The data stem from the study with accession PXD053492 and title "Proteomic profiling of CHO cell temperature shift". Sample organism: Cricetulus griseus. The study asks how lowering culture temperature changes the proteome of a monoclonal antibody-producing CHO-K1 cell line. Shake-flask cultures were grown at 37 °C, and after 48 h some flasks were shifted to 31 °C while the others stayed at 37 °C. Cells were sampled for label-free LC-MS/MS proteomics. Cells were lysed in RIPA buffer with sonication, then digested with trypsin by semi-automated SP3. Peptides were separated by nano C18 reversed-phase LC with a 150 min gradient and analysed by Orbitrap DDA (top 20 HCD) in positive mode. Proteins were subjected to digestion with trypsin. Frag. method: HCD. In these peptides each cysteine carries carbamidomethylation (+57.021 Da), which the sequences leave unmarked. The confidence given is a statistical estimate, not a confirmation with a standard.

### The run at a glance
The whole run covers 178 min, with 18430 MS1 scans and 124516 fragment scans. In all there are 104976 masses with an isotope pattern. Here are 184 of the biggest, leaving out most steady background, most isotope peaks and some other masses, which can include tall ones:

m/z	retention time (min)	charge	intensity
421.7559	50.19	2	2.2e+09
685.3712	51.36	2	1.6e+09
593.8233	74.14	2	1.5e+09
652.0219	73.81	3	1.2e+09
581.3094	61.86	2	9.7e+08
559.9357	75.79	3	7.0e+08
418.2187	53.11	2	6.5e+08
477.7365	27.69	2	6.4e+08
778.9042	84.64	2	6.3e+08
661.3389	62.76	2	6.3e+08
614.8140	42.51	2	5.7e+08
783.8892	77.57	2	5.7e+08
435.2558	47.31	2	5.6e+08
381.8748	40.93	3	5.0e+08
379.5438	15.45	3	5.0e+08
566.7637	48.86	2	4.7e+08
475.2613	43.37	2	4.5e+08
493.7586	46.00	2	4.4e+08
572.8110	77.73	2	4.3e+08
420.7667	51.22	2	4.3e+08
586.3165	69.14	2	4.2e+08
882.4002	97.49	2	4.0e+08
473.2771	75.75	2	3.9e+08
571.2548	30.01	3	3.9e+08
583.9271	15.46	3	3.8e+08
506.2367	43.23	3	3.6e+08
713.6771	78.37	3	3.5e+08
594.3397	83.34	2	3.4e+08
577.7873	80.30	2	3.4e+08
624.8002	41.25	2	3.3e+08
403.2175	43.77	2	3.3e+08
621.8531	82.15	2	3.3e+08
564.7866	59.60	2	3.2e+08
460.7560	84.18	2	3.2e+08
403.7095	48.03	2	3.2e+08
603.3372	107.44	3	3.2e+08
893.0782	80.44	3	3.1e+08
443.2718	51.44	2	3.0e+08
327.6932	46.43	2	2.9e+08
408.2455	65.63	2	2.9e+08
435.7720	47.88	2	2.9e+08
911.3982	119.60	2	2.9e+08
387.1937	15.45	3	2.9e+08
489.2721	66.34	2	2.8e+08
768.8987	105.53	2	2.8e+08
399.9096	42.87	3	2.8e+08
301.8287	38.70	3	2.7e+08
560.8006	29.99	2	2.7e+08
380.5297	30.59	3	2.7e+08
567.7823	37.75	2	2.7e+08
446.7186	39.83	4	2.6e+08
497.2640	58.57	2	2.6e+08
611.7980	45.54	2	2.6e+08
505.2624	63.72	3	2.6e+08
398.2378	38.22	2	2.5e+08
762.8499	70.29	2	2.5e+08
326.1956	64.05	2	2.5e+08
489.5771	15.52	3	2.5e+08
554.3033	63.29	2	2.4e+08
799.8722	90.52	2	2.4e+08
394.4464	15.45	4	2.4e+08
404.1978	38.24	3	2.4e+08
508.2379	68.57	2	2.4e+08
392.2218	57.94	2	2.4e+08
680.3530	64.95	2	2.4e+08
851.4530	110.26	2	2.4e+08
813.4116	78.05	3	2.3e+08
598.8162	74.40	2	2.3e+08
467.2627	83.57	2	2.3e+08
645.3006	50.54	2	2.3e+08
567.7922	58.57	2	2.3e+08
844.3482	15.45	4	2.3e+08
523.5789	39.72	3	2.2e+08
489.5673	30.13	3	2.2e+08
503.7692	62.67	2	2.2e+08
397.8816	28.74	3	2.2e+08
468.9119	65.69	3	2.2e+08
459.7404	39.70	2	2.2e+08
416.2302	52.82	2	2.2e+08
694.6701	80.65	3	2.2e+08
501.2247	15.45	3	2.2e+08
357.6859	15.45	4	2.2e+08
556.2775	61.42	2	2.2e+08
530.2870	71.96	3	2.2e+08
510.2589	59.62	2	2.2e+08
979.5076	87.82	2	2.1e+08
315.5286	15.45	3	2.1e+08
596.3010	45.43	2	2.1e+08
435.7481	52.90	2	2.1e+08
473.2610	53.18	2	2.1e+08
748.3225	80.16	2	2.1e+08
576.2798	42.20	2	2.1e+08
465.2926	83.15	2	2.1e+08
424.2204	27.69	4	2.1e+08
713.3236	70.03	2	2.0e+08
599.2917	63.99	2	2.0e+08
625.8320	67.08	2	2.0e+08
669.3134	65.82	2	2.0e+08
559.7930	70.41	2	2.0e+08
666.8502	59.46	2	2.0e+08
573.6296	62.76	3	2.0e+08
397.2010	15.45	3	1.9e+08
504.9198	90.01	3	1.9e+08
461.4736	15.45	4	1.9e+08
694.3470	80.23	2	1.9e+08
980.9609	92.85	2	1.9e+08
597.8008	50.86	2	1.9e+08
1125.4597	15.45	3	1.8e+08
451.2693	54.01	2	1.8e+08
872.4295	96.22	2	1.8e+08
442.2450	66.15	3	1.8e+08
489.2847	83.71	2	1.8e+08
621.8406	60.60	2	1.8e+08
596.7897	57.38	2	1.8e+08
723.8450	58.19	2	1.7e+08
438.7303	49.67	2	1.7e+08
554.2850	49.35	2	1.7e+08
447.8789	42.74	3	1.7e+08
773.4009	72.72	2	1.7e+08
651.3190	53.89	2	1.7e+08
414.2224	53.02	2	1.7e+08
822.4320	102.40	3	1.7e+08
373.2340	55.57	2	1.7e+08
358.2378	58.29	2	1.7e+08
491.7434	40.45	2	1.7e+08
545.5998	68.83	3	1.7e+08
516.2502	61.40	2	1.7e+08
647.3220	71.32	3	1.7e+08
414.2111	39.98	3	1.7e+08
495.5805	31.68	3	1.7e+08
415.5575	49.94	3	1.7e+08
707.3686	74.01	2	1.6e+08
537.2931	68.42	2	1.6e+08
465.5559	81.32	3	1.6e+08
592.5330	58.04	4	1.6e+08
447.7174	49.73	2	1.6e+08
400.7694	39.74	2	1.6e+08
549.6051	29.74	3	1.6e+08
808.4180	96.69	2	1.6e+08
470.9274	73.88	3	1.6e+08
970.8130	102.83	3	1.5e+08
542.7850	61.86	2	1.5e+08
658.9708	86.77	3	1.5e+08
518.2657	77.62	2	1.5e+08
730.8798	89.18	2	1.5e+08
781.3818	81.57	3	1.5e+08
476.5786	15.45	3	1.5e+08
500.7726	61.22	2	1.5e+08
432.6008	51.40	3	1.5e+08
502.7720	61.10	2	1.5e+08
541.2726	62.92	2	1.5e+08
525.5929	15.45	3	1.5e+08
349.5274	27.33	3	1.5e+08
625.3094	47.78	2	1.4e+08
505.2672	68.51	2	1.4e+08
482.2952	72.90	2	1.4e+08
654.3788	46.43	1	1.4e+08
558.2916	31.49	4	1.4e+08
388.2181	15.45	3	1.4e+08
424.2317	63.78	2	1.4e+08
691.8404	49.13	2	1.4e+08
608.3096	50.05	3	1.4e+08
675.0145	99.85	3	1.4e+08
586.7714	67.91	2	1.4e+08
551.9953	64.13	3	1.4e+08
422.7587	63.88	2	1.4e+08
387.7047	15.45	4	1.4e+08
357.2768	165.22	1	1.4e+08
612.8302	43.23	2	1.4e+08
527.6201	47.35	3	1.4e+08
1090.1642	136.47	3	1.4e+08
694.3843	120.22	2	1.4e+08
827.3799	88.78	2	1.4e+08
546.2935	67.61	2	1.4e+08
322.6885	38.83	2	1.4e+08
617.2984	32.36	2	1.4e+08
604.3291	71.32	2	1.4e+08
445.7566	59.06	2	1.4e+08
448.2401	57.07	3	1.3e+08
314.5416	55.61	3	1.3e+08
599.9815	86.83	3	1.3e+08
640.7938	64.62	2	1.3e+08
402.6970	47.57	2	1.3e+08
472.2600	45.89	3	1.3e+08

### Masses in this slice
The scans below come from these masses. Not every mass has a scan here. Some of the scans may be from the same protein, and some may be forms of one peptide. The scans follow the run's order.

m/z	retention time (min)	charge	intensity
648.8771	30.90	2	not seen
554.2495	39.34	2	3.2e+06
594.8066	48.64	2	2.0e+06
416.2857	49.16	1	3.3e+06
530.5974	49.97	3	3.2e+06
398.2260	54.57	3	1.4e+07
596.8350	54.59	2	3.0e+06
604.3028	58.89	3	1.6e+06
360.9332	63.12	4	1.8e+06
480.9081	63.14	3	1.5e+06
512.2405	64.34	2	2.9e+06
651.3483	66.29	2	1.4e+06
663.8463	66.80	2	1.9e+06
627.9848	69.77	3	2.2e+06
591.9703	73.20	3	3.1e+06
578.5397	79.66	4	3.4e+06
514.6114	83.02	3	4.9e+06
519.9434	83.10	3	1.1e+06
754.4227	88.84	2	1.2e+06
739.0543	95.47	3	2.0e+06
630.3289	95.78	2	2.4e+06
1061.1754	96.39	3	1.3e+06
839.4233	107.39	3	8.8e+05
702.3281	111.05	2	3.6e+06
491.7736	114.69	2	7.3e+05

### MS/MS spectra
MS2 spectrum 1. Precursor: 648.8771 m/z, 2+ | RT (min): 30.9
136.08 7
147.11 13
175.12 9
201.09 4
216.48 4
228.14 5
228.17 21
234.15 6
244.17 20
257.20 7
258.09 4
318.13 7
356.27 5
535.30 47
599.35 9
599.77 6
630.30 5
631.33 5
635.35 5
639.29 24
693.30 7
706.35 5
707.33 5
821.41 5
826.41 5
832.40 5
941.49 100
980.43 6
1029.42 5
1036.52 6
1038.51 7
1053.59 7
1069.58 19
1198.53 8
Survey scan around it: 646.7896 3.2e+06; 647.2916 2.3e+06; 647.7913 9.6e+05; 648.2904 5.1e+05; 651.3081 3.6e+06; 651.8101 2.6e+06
Peak annotations: y1 (147.11); b2 (228.17); y2 (244.17); KK internal (257.20); b3 (356.27); y10 2+ (535.30); y11 2+ (599.35); y9 (941.49); b10 (1053.59); y10 (1069.58)
Top candidate: VKKPDVDVTAPK (0.90)
Protein: Neuroblast differentiation-associated protein AHNAK isoform X20 (Ahnak, A0A9J7GVT0)

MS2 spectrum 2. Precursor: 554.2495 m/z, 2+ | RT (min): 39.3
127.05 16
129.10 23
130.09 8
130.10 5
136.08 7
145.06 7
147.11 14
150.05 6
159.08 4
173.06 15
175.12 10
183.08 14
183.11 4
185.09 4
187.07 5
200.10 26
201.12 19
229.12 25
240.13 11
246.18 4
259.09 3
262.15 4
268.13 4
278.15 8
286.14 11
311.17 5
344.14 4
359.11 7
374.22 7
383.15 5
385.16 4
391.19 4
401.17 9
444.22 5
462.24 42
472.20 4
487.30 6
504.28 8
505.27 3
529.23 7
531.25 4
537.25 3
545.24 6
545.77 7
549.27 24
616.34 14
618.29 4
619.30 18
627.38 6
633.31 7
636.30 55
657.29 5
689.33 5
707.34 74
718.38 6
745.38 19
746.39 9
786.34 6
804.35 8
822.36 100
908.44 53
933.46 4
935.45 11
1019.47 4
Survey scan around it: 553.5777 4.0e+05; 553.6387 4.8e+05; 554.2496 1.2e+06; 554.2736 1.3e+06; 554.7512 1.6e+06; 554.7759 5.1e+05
Peak annotations: y1-H2O (129.10); y1-NH3 (130.09); a2 (145.06); y1 (147.11); AS internal (159.08); b2 (173.06); SP internal (185.09); DA internal (187.07); DL-CO internal (201.12); DL internal (229.12); b3-H2O (268.13); y2 (278.15); b3 (286.14); DLD internal (344.14); b4-H2O (383.15); b4 (401.17); y4-H2O (444.22); y4 (462.24); b5 (472.20); y5-H2O (531.25); prec-H2O 2+ (545.24); y5 (549.27); y6-H2O (618.29); y6 (636.30); y7-H2O (689.33); y7 (707.34); y8-H2O (804.35); y8 (822.36); y9 (935.45)
Top candidate: GDLDASSPSMK (0.99)
Protein: Neuroblast differentiation-associated protein AHNAK isoform X20 (Ahnak, A0A9J7GVT0)
Likely also present: AQYEEIAQR (2+), giving y1 (175.12); b2 (200.10); y3 (374.22); y4 (487.30); y5 (616.34); y6 (745.38); y7 (908.44)

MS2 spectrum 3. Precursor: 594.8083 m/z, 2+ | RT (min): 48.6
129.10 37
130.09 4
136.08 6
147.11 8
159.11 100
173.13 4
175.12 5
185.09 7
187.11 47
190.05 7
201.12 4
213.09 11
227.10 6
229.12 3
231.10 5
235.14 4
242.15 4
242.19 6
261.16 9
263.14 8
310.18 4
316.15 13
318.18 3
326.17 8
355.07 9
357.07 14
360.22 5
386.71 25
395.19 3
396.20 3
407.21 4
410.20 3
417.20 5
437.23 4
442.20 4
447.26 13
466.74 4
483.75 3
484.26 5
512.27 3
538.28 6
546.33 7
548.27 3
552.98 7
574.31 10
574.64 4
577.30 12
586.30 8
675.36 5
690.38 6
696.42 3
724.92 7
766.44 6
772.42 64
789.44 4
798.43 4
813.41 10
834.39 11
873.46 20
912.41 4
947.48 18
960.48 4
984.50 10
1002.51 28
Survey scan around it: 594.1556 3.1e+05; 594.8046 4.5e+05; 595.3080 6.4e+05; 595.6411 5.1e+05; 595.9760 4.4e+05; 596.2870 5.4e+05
Peak annotations: y1-H2O (129.10); y1-NH3 (130.09); y1 (147.11); a2 (159.11); b2 (187.11); VE-CO internal (201.12); ET-H2O internal (213.09); PE internal (227.10); VE internal (229.12); ET internal (231.10); y3 (261.16); b3 (316.15); PEV internal (326.17); y4 (360.22); y8 2+ (386.71); b4 (417.20); y9 2+ (437.23); y5 (447.26); PEVSV internal (512.27); y6 (546.33); y7 (675.36); y8 (772.42); y9 (873.46); y10-H2O (984.50); y10 (1002.51)
Top candidate: SVETPEVSVGGK (0.99)
Protein: Neuroblast differentiation-associated protein AHNAK isoform X20 (Ahnak, A0A9J7GVT0)

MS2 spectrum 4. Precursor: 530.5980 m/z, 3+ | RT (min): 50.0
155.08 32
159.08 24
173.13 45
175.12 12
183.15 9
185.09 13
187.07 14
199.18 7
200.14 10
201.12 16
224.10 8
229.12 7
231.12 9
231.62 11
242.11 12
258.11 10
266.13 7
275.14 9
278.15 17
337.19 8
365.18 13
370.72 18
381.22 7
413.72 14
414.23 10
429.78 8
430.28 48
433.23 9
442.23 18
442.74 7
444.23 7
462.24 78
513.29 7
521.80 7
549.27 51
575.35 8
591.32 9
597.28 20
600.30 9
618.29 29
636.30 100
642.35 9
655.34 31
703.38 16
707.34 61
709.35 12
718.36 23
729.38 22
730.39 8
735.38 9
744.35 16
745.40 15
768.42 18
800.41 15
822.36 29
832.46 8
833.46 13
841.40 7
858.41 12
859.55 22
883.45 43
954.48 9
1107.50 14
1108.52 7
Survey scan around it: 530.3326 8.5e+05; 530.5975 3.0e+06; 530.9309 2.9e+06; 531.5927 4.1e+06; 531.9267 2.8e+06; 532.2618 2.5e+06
Against scan 2, the neutral mass is about 482.29 Da heavier. Recurring here: scan 2's y2, y4, y5, y6, y7 and y8. Shifted by that mass: that scan's b2 to 655.34 (b7 here), b3 to 768.42 (b8 here), b4 to 883.45 (b9 here), b5 to 954.48 (b10 here).
Peak annotations: b2 (155.08); AS internal (159.08); SL-CO internal (173.13); PS internal (185.09); DA internal (187.07); SL internal (201.12); b3-H2O (224.10); DL internal (229.12); y4 2+ (231.62); b3 (242.11); y5-H2O 2+ (266.13); y5 2+ (275.14); y2 (278.15); y3 (365.18); b9 2+ (442.23); y4-H2O (444.23); y4 (462.24); y5 (549.27); y12 2+ (618.29); y6 (636.30); b7 (655.34); y7 (707.34); y14-H2O 2+ (709.35); y14 2+ (718.36); b8 (768.42); y8 (822.36); b9 (883.45); b10 (954.48); y11 (1107.50)
Top candidate: GPSLKGDLDASSPSMK (0.99)
Protein: Neuroblast differentiation-associated protein AHNAK isoform X20 (Ahnak, A0A9J7GVT0)

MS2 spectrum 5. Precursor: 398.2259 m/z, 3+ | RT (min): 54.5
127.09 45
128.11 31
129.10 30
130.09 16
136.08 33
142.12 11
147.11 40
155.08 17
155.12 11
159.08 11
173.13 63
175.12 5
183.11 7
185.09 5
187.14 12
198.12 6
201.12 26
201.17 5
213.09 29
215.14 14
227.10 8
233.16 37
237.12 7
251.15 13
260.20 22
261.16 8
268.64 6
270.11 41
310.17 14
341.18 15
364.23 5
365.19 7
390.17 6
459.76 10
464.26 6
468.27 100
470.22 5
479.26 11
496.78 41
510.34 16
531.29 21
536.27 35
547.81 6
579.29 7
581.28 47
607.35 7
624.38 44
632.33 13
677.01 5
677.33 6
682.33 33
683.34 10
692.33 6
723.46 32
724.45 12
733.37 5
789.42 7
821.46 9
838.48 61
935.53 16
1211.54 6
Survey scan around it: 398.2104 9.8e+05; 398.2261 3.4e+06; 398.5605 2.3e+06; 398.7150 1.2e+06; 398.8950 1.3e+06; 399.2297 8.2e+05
Peak annotations: GP-CO internal (127.09); y1-H2O (129.10); y1-NH3 (130.09); y1 (147.11); GP internal (155.08); TG internal (159.08); a2 (173.13); b2-H2O (183.11); PD-CO internal (185.09); b2 (201.12); PD internal (213.09); LH internal (251.15); y2 (260.20); GPD internal (270.11); LHL internal (364.23); NLH internal (365.19); y8-NH3 2+ (459.76); VNLH internal (464.26); y8 2+ (468.27); b5 (470.22); y9 2+ (496.78); y4 (510.34); y5-NH3 (607.35); y5 (624.38); b7 (683.34); y6 (723.46); y7 (838.48); y8 (935.53)
Top candidate: VTGPDVNLHLK (0.99)
Protein: Neuroblast differentiation-associated protein AHNAK isoform X20 (Ahnak, A0A9J7GVT0)

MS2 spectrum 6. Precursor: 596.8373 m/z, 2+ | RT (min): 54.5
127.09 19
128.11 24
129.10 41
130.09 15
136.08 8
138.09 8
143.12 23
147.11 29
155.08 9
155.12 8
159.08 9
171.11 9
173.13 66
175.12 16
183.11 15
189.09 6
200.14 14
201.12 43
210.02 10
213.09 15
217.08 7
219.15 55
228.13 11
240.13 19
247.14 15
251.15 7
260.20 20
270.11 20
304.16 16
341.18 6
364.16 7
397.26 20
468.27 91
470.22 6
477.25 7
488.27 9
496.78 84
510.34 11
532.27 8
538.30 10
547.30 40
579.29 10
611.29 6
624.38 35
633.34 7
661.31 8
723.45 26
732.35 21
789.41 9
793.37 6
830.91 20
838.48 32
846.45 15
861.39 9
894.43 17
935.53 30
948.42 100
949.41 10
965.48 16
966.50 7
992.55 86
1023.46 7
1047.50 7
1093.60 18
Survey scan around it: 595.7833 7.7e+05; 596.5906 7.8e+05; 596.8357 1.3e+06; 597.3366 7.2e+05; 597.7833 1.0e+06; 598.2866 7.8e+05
The same neutral mass as scan 5, at another charge and at about the same time. Shared peaks include that scan's y2, y4, y5, y6, y7, y8, y8 2+ and y9 2+.
Peak annotations: GP-CO internal (127.09); y1-H2O (129.10); y1-NH3 (130.09); y1 (147.11); GP internal (155.08); TG internal (159.08); a2 (173.13); b2-H2O (183.11); NL-CO internal (200.14); b2 (201.12); PD internal (213.09); NL internal (228.13); b3-H2O (240.13); LH internal (251.15); y2 (260.20); GPD internal (270.11); y3 (397.26); y8 2+ (468.27); b5 (470.22); y9-NH3 2+ (488.27); y9 2+ (496.78); y4 (510.34); y10-H2O 2+ (538.30); y10 2+ (547.30); y5 (624.38); y6 (723.45); y7 (838.48); y8 (935.53); y9 (992.55); y10 (1093.60)
Top candidate: VTGPDVNLHLK (0.99)
Protein: Neuroblast differentiation-associated protein AHNAK isoform X20 (Ahnak, A0A9J7GVT0)
Likely also present: FVSEAELDER (2+), giving y1 (175.12); b2 (247.14); y2 (304.16); y4 (532.27); y5 (661.31); y6 (732.35); y7 (861.39); y8 (948.42); y9 (1047.50)

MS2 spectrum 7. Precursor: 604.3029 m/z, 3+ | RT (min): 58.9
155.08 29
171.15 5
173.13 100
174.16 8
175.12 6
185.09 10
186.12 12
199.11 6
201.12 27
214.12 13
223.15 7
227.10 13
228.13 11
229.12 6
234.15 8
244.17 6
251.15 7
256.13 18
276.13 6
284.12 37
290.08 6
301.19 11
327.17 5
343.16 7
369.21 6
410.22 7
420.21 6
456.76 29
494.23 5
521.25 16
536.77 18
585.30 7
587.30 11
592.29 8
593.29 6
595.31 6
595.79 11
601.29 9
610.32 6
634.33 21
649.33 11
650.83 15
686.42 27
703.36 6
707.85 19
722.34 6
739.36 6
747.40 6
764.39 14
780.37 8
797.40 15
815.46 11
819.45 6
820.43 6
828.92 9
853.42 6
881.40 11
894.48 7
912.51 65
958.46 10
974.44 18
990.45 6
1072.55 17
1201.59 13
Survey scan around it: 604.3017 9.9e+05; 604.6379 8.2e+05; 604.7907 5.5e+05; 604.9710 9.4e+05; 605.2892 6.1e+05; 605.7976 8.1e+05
Peak annotations: b2 (155.08); SL-CO internal (173.13); KG internal (186.12); PE-CO internal (199.11); SL internal (201.12); NV internal (214.12); PE internal (227.10); LN internal (228.13); VE internal (229.12); y2 (244.17); a3 (256.13); b3 (284.12); EC internal (290.08); y3 (301.19); NVE internal (343.16); y9 2+ (456.76); b5-NH3 (494.23); y10 2+ (536.77); y16 3+ (585.30); y11-H2O 2+ (592.29); b6-NH3 (593.29); y11 2+ (601.29); b6 (610.32); y12 2+ (650.83); y7 (686.42); y13 2+ (707.85); b7 (739.36); y14 2+ (764.39); y8 (815.46); y15 2+ (828.92); y9 (912.51); y10 (1072.55); y11 (1201.59)
Top candidate: GPELNVECPEGSLKGPK (0.99)
Protein: Neuroblast differentiation-associated protein AHNAK isoform X20 (Ahnak, A0A9J7GVT0)

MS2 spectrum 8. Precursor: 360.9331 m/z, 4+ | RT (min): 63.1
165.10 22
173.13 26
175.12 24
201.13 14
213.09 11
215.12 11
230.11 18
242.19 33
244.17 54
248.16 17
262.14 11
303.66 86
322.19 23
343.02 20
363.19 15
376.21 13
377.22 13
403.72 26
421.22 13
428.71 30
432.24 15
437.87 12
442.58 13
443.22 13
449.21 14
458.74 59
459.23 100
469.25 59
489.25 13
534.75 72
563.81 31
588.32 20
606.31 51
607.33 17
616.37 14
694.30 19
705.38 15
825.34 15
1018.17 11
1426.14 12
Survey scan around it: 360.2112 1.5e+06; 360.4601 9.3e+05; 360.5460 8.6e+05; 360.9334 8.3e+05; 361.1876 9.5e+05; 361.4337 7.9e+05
Peak annotations: b2 (242.19); y2 (244.17); y6 2+ (363.19); y7 2+ (428.71); y11 3+ (443.22); y4 (489.25); y9 2+ (534.75); y5 (588.32); PDMHVN internal (694.30)
Top candidate: LKMPDMHVNMPK (0.99)
Protein: Neuroblast differentiation-associated protein AHNAK isoform X20 (Ahnak, A0A9J7GVT0)

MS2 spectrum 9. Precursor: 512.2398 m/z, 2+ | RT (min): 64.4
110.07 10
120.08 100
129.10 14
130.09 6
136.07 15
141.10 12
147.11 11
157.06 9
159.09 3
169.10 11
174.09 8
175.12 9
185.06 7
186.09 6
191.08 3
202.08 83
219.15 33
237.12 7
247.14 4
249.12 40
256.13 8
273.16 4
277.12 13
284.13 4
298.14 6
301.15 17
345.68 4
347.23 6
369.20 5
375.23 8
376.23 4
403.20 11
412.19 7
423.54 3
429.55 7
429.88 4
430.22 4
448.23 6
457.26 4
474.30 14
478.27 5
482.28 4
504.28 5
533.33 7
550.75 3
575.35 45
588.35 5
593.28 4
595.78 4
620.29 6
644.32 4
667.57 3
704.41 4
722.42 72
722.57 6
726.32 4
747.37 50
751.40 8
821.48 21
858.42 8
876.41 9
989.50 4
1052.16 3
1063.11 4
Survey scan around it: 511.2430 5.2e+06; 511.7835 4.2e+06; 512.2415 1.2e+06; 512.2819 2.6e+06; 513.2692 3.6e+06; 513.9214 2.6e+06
Peak annotations: imm. F (120.08); y1-H2O (129.10); y1-NH3 (130.09); y1 (147.11); a2 (249.12); b2 (277.12); EGP internal (284.13); y6 2+ (345.68); y3 (347.23); y4 (478.27); y5 (593.28); y7 (747.37); y8 (876.41)
Top candidate: FEGPDMSLK (0.99)
Protein: Neuroblast differentiation-associated protein AHNAK isoform X20 (Ahnak, A0A9J7GVT0)
Likely also present: SNVFTVVTR (2+), giving y1 (175.12); b2 (202.08); b3 (301.15); y3 (375.23); y5 (575.35); y6 (722.42); y7 (821.48)

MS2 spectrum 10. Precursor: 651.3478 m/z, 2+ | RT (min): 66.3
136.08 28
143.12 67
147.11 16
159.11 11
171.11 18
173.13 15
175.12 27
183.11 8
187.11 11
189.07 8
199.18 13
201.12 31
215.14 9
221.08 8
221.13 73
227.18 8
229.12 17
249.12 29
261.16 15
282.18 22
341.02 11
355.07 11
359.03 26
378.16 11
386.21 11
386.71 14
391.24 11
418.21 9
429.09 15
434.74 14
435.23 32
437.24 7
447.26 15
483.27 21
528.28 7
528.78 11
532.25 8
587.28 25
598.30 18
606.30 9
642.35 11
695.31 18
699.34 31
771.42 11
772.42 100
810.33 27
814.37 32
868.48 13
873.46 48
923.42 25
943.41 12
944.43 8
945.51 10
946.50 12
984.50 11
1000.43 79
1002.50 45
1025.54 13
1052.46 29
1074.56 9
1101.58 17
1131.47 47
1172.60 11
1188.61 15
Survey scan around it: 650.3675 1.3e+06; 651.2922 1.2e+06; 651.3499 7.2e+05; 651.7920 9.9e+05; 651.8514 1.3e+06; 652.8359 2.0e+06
Against scan 3, this peptide measures about 113.08 Da heavier. The peaks in common include that scan's y1, y3, y5, y8, y8 2+, y9, y9 2+ and y10.
Peak annotations: y1 (147.11); a2 (173.13); b2-H2O (183.11); y2-NH3 (187.11); b2 (201.12); y3 (261.16); b3-H2O (282.18); y8 2+ (386.71); y9 2+ (437.24); y5 (447.26); y8 (772.42); y9 (873.46); y10-H2O (984.50); y10 (1002.50); y11 (1101.58); y12 (1188.61)
Top candidate: LSVETPEVSVGGK (0.99)
Protein: Neuroblast differentiation-associated protein AHNAK isoform X20 (Ahnak, A0A9J7GVT0)

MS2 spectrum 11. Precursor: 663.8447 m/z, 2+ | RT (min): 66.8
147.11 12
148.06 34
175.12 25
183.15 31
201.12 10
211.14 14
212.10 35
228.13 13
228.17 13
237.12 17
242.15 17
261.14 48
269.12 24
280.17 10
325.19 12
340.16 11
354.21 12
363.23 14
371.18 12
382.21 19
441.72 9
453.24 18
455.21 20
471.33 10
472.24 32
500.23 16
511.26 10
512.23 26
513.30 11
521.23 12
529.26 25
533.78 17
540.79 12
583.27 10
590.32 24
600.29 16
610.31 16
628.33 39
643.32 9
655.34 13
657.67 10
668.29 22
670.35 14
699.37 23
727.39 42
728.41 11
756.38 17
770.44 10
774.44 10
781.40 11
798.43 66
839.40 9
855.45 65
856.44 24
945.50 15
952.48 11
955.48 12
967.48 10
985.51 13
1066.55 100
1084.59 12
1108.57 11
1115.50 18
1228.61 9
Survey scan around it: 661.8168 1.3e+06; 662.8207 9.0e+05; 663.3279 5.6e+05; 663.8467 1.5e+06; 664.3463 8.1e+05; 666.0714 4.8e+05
Peak annotations: y1 (148.06); b2-NH3 (211.14); PN internal (212.10); NL internal (228.13); b2 (228.17); y2 (261.14); GPN internal (269.12); PNL internal (325.19); AGPN internal (340.16); b4-H2O (382.21); y4-NH3 (455.21); y4 (472.24); y5-H2O (511.26); y5-NH3 (512.23); b5 (513.30); y5 (529.26); b11 2+ (533.78); y6-NH3 (583.27); b12 2+ (590.32); y6 (600.29); b6-H2O (610.31); b6 (628.33); prec-NH3 2+ (655.34); y7 (699.37); b7 (727.39); a8 (770.44); b8-NH3 (781.40); b8 (798.43); b9 (855.45); b11 (1066.55)
Top candidate: VKGDLDVAGPNLE (0.99)
Protein: Neuroblast differentiation-associated protein AHNAK isoform X20 (Ahnak, A0A9J7GVT0)

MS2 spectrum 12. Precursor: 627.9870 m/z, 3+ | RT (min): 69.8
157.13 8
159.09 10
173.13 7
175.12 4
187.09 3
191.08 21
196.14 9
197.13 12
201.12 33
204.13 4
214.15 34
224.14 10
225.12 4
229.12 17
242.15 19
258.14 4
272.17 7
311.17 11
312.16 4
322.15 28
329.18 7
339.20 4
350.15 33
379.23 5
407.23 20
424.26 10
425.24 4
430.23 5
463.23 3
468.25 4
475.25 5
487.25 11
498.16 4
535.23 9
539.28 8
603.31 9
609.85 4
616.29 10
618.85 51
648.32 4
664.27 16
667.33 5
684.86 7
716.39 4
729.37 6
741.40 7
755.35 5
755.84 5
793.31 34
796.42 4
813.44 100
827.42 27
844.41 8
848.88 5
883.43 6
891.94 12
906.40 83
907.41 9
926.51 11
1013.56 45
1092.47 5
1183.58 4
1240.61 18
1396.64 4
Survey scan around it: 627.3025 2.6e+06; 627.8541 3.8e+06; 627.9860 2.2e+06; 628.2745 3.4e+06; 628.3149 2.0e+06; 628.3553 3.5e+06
Peak annotations: a2 (201.12); y2 (204.13); b2 (229.12); a3 (258.14); y4 (430.23); b9 2+ (463.23); y5 (487.25); y6 (616.29); y13 2+ (684.86); y7 (729.37); y14 2+ (741.40); b8 (796.42); y16 2+ (827.42); y8 (844.41); y17-NH3 2+ (883.43); y17 2+ (891.94); y11 (1183.58); y12 (1240.61)
Top candidate: VEGDLKGPEIDIEGPEGK (0.99)
Protein: Neuroblast differentiation-associated protein AHNAK isoform X20 (Ahnak, A0A9J7GVT0)
Likely also present: QLSLPLQEAQK (2+), giving b2 (242.15); b3 (329.18); y4 (475.25); y5 (603.31); y6 (716.39); y7 (813.44); y9 (1013.56)

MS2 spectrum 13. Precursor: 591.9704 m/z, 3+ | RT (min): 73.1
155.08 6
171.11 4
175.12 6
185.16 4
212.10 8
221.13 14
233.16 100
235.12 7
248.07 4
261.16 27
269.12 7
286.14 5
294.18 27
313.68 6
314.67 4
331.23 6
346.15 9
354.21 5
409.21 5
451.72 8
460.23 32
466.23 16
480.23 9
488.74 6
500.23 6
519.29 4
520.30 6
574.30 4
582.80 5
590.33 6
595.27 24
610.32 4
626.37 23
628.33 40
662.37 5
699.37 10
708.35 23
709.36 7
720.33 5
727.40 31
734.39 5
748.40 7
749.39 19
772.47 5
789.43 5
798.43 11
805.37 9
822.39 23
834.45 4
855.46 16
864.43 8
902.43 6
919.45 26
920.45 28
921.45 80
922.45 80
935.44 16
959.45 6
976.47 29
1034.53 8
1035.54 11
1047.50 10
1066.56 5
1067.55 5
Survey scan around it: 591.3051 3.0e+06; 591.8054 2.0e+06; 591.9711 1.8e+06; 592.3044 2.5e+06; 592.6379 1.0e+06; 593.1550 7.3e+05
Compared with scan 11, the neutral mass is about 447.21 Da heavier. Shared peaks include that scan's b6, b7, b8, b9 and b11. Moved by the same mass: scan 11's y1 to 595.27 (y5 here), y2 to 708.35 (y6 here), y4 to 919.45 (y8 here), y5 to 976.47 (y9 here), y6 to 1047.50 (y10 here).
Peak annotations: GPN internal (269.12); GDL internal (286.14); y2 (294.18); b6 2+ (314.67); y3 (409.21); y8-NH3 2+ (451.72); y8 2+ (460.23); y4 (466.23); y9-NH3 2+ (480.23); y9 2+ (488.74); y5 (595.27); b6-H2O (610.32); b6 (628.33); y6 (708.35); b7 (727.40); b8 (798.43); y7-NH3 (805.37); y7 (822.39); b9 (855.46); y8-NH3 (902.43); y8 (919.45); y9-NH3 (959.45); y9 (976.47); y10 (1047.50); b11 (1066.56)
Top candidate: VKGDLDVAGPNLEGDFK (0.99)
Protein: Neuroblast differentiation-associated protein AHNAK isoform X20 (Ahnak, A0A9J7GVT0)
Likely also present: FLGDSAAGMAIK (2+), giving b2 (261.16); y3 (331.23); y5 (519.29); y6 (590.33); y8 (748.40); y10 (920.45)

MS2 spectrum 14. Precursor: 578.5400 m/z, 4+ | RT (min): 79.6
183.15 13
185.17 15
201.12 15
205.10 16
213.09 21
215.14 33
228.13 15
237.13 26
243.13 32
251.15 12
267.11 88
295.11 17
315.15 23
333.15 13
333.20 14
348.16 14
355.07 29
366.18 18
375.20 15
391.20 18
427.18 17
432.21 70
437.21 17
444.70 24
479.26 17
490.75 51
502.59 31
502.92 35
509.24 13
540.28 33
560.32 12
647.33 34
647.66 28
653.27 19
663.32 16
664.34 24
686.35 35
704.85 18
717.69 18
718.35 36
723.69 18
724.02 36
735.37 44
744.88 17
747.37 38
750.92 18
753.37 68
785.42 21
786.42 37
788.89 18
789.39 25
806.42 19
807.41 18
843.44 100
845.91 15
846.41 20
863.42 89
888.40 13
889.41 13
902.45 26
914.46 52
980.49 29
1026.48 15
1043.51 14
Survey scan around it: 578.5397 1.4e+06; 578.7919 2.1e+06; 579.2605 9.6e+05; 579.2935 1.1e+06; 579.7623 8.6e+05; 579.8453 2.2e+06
Peak annotations: PD internal (213.09); LN internal (228.13); VH internal (237.13); HL internal (251.15); EVH-H2O internal (348.16); EVH internal (366.18); PDVD internal (427.18); AEVH internal (437.21); EVHL internal (479.26); y8 2+ (490.75); y13 3+ (502.59); y13 3+ isotope (502.92); b15 3+ (509.24); y9 2+ (540.28); y4 (560.32); y11 2+ (647.33); y17 3+ (647.66); y12 2+ (704.85); b7-NH3 (718.35); y19 3+ (723.69); y19 3+ isotope (724.02); b7 (735.37); y20 3+ (747.37); y13 2+ (753.37); y6 (786.42); y14 2+ (788.89); b8-NH3 (789.39); b8 (806.42); y7 (843.44); y15 2+ (845.91); y15 2+ isotope (846.41); y16 2+ (902.45); y8 (980.49); b19 2+ (1026.48)
Top candidate: AAEVHLNAPDVDVHGPEWNLK (0.99)
Protein: Neuroblast differentiation-associated protein AHNAK isoform X20 (Ahnak, A0A9J7GVT0)
Likely also present: LEEVTFSGFK (2+), giving b2 (243.13); y6 (686.35); y7 (785.42); b8 (863.42); y8 (914.46)

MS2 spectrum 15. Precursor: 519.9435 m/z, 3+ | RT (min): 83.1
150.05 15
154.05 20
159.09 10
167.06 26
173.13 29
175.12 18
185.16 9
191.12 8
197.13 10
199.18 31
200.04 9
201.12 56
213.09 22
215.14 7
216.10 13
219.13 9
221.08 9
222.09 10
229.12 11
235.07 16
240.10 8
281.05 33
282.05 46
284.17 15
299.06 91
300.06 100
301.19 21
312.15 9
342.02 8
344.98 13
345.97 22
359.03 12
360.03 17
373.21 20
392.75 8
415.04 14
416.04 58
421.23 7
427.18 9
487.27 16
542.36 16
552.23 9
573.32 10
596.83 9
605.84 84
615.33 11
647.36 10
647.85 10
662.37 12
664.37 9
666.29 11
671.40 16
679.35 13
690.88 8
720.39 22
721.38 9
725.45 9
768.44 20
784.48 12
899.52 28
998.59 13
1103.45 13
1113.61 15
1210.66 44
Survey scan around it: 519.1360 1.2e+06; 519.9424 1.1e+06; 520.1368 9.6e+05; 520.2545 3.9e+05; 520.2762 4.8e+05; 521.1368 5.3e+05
Peak annotations: a2 (173.13); b2 (201.12); y3 (301.19); PDV internal (312.15); y7 2+ (392.75); PDVD internal (427.18); y5 (542.36); y11-H2O 2+ (596.83); y11 2+ (605.84); y6 (671.40); y12 2+ (679.35); y8 (899.52); y9 (998.59); y10 (1113.61); y11 (1210.66)
Top candidate: ISM[Oxidation]PDVDLELKGPK (0.99)
Protein: Neuroblast differentiation-associated protein AHNAK isoform X20 (Ahnak, A0A9J7GVT0)

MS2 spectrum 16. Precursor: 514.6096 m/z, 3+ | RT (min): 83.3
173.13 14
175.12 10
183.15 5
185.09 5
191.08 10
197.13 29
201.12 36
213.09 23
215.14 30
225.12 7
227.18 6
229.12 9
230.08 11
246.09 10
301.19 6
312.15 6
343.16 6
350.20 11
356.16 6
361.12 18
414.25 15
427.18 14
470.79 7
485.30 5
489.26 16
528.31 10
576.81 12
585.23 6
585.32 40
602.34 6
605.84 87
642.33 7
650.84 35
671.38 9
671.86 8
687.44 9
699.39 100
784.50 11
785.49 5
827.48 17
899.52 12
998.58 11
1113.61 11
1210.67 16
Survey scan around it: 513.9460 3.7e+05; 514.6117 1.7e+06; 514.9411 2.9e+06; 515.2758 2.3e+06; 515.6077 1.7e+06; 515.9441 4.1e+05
Compared with scan 15, the neutral mass is about 16.00 Da lighter. Recurring here: that scan's b2, y3, y8, y9, y10, y11 and y11 2+.
Peak annotations: a2 (173.13); b2 (201.12); y3 (301.19); PDVD internal (427.18); y11 2+ (605.84); y7 (784.50); y8 (899.52); y9 (998.58); y10 (1113.61); y11 (1210.67)
Top candidate: ISMPDVDLELKGPK (0.99)
Protein: Neuroblast differentiation-associated protein AHNAK isoform X20 (Ahnak, A0A9J7GVT0)

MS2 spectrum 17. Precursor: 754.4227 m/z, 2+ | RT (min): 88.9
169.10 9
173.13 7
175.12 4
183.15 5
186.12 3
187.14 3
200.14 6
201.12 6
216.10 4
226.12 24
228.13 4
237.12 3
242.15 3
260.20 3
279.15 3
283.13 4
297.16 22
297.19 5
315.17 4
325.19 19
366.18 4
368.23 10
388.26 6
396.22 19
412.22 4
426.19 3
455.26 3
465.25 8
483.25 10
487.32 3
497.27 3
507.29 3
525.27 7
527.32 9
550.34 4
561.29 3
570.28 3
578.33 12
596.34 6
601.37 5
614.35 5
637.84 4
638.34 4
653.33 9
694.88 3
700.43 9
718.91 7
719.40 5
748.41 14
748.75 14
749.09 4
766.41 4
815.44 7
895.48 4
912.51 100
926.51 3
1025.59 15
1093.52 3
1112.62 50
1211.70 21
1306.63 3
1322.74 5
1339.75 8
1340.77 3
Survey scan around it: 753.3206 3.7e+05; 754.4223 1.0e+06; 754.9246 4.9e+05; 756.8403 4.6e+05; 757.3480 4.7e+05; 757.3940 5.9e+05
Peak annotations: b2 (169.10); SI-CO internal (173.13); QV-CO internal (200.14); SI internal (201.12); PQ internal (226.12); QV internal (228.13); QL internal (242.15); y2 (260.20); b3-H2O (279.15); b3 (297.16); QVS internal (315.17); PQV internal (325.19); a4 (368.23); y3 (388.26); b4 (396.22); PQVS internal (412.22); PDVN internal (426.19); a5 (455.26); b5-H2O (465.25); b5 (483.25); y4 (487.32); PDVNV internal (525.27); b6-H2O (578.33); b6 (596.34); y5 (601.37); y6 (700.43); y13 2+ (718.91); y8-NH3 (895.48); y8 (912.51); y9 (1025.59); y10 (1112.62); y11 (1211.70); y12-NH3 (1322.74); y12 (1339.75)
Top candidate: APQVSIPDVNVQLK (0.99)
Protein: Neuroblast differentiation-associated protein AHNAK isoform X20 (Ahnak, A0A9J7GVT0)

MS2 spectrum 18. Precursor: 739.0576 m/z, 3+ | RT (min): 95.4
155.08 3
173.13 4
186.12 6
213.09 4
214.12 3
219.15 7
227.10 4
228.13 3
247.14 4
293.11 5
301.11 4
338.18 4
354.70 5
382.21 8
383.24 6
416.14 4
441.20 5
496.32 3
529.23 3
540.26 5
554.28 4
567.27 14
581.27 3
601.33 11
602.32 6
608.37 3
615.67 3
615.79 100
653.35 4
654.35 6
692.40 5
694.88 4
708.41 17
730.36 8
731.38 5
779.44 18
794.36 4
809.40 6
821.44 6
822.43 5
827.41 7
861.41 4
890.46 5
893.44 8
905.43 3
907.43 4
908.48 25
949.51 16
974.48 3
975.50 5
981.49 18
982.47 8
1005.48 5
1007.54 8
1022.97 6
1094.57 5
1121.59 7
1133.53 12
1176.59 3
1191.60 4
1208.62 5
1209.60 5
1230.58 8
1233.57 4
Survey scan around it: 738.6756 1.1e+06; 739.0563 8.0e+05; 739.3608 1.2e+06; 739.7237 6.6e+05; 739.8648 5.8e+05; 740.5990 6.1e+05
Peak annotations: y6 2+ (354.70); PGIN internal (382.21); y3 (383.24); PDLD internal (441.20); y4 (496.32); b5 (540.26); PDLDI internal (554.28); b6 (653.35); y13 2+ (694.88); y6 (708.41); y7 (779.44); b8-H2O (809.40); b8 (827.41); y8-H2O (890.46); y8 (908.48); b10 (981.49); y9 (1007.54); b11 (1094.57); y10 (1121.59); b12-NH3 (1191.60); b12 (1208.62)
Top candidate: VPDLDISSPGINVEAPDIHVK (0.99)
Protein: Neuroblast differentiation-associated protein AHNAK isoform X20 (Ahnak, A0A9J7GVT0)

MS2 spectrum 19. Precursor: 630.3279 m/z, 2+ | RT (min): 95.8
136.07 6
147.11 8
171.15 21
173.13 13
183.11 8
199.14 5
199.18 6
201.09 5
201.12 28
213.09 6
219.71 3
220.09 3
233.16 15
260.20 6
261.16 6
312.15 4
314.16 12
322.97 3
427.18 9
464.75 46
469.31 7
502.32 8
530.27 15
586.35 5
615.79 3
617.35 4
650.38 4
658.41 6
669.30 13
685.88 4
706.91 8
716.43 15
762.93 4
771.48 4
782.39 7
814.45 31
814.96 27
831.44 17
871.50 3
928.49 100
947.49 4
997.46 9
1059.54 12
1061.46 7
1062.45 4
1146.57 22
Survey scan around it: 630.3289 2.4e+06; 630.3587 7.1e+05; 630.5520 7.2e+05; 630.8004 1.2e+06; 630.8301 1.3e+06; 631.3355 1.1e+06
Against scan 16, the neutral mass is about 282.17 Da lighter. Recurring here: scan 16's b2. Moved by the same mass: scan 16's y7 to 502.32 (y4 here), y8 to 617.35 (y5 here), y9 to 716.43 (y6 here), y10 to 831.44 (y7 here), y11 to 928.49 (y8 here).
Peak annotations: y1 (147.11); a2 (173.13); b2-H2O (183.11); b2 (201.12); PD internal (213.09); y2 (260.20); PDV internal (312.15); b3-H2O (314.16); PDVD internal (427.18); y8 2+ (464.75); y4 (502.32); y9 2+ (530.27); y5 (617.35); PDVDLE internal (669.30); y6 (716.43); y7 (831.44); y8 (928.49); y9 (1059.54); y10 (1146.57)
Top candidate: ISMPDVDLELK (0.99)
Protein: Neuroblast differentiation-associated protein AHNAK isoform X20 (Ahnak, A0A9J7GVT0)

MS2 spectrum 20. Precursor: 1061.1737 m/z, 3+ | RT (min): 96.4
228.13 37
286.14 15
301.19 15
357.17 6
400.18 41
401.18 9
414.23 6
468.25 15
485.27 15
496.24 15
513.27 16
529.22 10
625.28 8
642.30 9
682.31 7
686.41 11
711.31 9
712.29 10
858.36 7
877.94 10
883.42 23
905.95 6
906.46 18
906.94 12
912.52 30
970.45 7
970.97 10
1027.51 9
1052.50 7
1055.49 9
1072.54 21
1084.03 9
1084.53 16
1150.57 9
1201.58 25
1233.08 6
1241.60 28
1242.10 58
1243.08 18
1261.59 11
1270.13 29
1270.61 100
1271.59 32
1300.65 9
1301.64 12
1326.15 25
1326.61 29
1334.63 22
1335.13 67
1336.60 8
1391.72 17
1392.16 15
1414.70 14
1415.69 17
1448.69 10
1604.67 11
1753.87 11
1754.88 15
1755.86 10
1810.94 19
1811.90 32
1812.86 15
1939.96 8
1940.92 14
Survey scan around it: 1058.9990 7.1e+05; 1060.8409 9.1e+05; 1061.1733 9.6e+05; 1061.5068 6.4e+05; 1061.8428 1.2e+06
Against scan 7, this peptide measures about 1370.61 Da heavier. The peaks in common include scan 7's y3, y7, y9, y10 and y11.
Peak annotations: IN internal (228.13); b3 (286.14); y3 (301.19); b4 (400.18); a5 (485.27); b5-NH3 (496.24); b5 (513.27); b6-NH3 (625.28); b6 (642.30); b7-NH3 (682.31); y7 (686.41); y16 2+ (877.94); b9 (883.42); y17 2+ (906.46); y9 (912.52); y18 2+ (970.97); y19 2+ (1027.51); prec-NH3 3+ (1055.49); y10 (1072.54); y20 2+ (1084.53); y11 (1201.58); y23-H2O 2+ (1233.08); b12 (1241.60); y23 2+ (1242.10); y24-H2O 2+ (1261.59); y24 2+ (1270.61); y12 (1300.65); y25-NH3 2+ (1326.61); y25 2+ (1335.13); y13 (1415.69); y27 2+ (1448.69); y16 (1754.88); y17 (1811.90); y18 (1940.92)
Top candidate: GDINIEGPSMNIEGPELN[Deamidated]VECPEGSLKGPK (0.90)
Protein: Neuroblast differentiation-associated protein AHNAK isoform X20 (Ahnak, A0A9J7GVT0)

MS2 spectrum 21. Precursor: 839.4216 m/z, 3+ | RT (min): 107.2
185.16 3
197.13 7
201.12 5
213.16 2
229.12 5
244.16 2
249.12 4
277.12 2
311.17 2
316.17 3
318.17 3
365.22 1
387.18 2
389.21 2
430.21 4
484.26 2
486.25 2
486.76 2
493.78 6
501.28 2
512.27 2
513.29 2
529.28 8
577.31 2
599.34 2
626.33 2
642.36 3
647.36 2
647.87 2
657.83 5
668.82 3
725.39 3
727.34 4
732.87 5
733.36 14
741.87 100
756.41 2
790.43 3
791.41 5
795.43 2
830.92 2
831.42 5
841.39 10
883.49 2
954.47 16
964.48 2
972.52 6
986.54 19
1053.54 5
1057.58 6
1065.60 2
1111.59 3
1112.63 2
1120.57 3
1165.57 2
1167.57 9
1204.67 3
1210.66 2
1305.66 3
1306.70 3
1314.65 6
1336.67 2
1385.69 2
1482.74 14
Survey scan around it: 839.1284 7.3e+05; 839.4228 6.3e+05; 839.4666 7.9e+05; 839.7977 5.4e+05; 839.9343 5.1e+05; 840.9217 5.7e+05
Peak annotations: y2 (244.16); a2 (249.12); b2 (277.12); y9 2+ (486.76); y9 (972.52)
Top candidate: FEGPDMSLKGPGVDLPSVNLSMPK selected as M+1 (0.30)
Protein: Neuroblast differentiation-associated protein AHNAK isoform X20 (Ahnak, A0A9J7GVT0), if the peptide is right

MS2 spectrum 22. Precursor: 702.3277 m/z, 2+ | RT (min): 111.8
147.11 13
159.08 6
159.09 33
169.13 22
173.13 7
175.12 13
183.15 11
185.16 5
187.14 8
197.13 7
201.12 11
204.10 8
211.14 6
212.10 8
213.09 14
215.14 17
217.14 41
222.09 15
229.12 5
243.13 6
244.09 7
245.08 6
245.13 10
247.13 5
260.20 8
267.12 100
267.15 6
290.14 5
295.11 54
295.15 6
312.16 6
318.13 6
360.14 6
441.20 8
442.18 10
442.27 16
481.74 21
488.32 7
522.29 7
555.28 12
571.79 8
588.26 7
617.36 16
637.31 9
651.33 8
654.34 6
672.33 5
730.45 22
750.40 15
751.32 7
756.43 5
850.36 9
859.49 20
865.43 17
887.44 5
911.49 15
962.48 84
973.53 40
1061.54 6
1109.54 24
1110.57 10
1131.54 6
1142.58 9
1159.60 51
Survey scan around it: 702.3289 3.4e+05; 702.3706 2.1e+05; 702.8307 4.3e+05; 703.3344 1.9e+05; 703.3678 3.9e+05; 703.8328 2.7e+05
Peak annotations: y1 (147.11); y2 (260.20); a2 (267.12); b2 (295.11); PDV internal (312.16); PDVE internal (441.20); b3 (442.18); y8 2+ (481.74); y4 (522.29); y9 2+ (555.28); PDVEF internal (588.26); y5 (651.33); y6 (750.40); y7 (865.43); y8 (962.48); y9 (1109.54)
Top candidate: MYFPDVEFDIK (0.99)
Protein: Neuroblast differentiation-associated protein AHNAK isoform X20 (Ahnak, A0A9J7GVT0)
Likely also present: IMWNELETLVR (2+), giving y1 (175.12); b2 (245.13); y4 (488.32); y5 (617.36); y6 (730.45); y8 (973.53); y9 (1159.60)

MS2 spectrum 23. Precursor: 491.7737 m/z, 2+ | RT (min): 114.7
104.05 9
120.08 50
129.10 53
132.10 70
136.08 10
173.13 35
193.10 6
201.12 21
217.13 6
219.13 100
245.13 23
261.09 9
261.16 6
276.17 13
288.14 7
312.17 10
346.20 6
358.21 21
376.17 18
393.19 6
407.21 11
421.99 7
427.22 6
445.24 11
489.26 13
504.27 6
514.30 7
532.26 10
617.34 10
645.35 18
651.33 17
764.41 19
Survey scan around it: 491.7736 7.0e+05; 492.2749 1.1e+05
Peak annotations: imm. M (104.05); imm. F (120.08); y1 (132.10); y2-H2O (201.12); PF-CO internal (217.13); y2 (219.13); PF internal (245.13); FL internal (261.16); b2 (276.17); PFL internal (358.21); MPF internal (376.17); b3 (407.21); MPFL internal (489.26); b4 (504.27); b5 (651.33); b6 (764.41)
Top candidate: FKMPFLSI (0.99)
Protein: Neuroblast differentiation-associated protein AHNAK isoform X20 (Ahnak, A0A9J7GVT0)

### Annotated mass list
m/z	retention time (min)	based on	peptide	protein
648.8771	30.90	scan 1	VKKPDVDVTAPK	Ahnak
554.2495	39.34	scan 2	GDLDASSPSMK	Ahnak
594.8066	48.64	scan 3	SVETPEVSVGGK	Ahnak
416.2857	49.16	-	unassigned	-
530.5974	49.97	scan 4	GPSLKGDLDASSPSMK	Ahnak
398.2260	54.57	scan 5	VTGPDVNLHLK	Ahnak
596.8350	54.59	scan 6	VTGPDVNLHLK	Ahnak
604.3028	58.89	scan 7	GPELNVECPEGSLKGPK	Ahnak
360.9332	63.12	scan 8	LKMPDMHVNMPK	Ahnak
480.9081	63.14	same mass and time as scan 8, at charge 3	LKMPDMHVNMPK	Ahnak
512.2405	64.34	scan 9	FEGPDMSLK	Ahnak
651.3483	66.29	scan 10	LSVETPEVSVGGK	Ahnak
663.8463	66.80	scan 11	VKGDLDVAGPNLE	Ahnak
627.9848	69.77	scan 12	VEGDLKGPEIDIEGPEGK	Ahnak
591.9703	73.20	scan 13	VKGDLDVAGPNLEGDFK	Ahnak
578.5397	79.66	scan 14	AAEVHLNAPDVDVHGPEWNLK	Ahnak
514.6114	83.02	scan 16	ISMPDVDLELKGPK	Ahnak
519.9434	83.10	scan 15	ISM[Oxidation]PDVDLELKGPK	Ahnak
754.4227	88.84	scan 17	APQVSIPDVNVQLK	Ahnak
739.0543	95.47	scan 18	VPDLDISSPGINVEAPDIHVK	Ahnak
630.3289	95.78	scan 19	ISMPDVDLELK	Ahnak
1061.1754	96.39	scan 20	GDINIEGPSMNIEGPELN[Deamidated]VECPEGSLKGPK	Ahnak
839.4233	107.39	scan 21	FEGPDMSLKGPGVDLPSVNLSMPK selected as M+1 (only a guess)	Ahnak, if the peptide is right
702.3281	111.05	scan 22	MYFPDVEFDIK	Ahnak
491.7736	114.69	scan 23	FKMPFLSI	Ahnak

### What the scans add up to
- Scans 1, 2, 3, 4, 5, 6, 7, 8, 9, 10, 11, 12, 13, 14, 15, 16, 17, 18, 19, 20, 22 and 23: 20 peptides of Neuroblast differentiation-associated protein AHNAK isoform X20 (Ahnak, A0A9J7GVT0). These scans cover residues 3096-3107, 3188-3199, 3218-3225, 3244-3260, 3268-3288, 3316-3345, 4165-4182, 4528-4541, 4595-4605, 4685-4697, 4768-4778, 4799-4819, 4871-4884, 4953-4961 and 4988-5003 of its 5551 residues. Scan 21 may belong here too.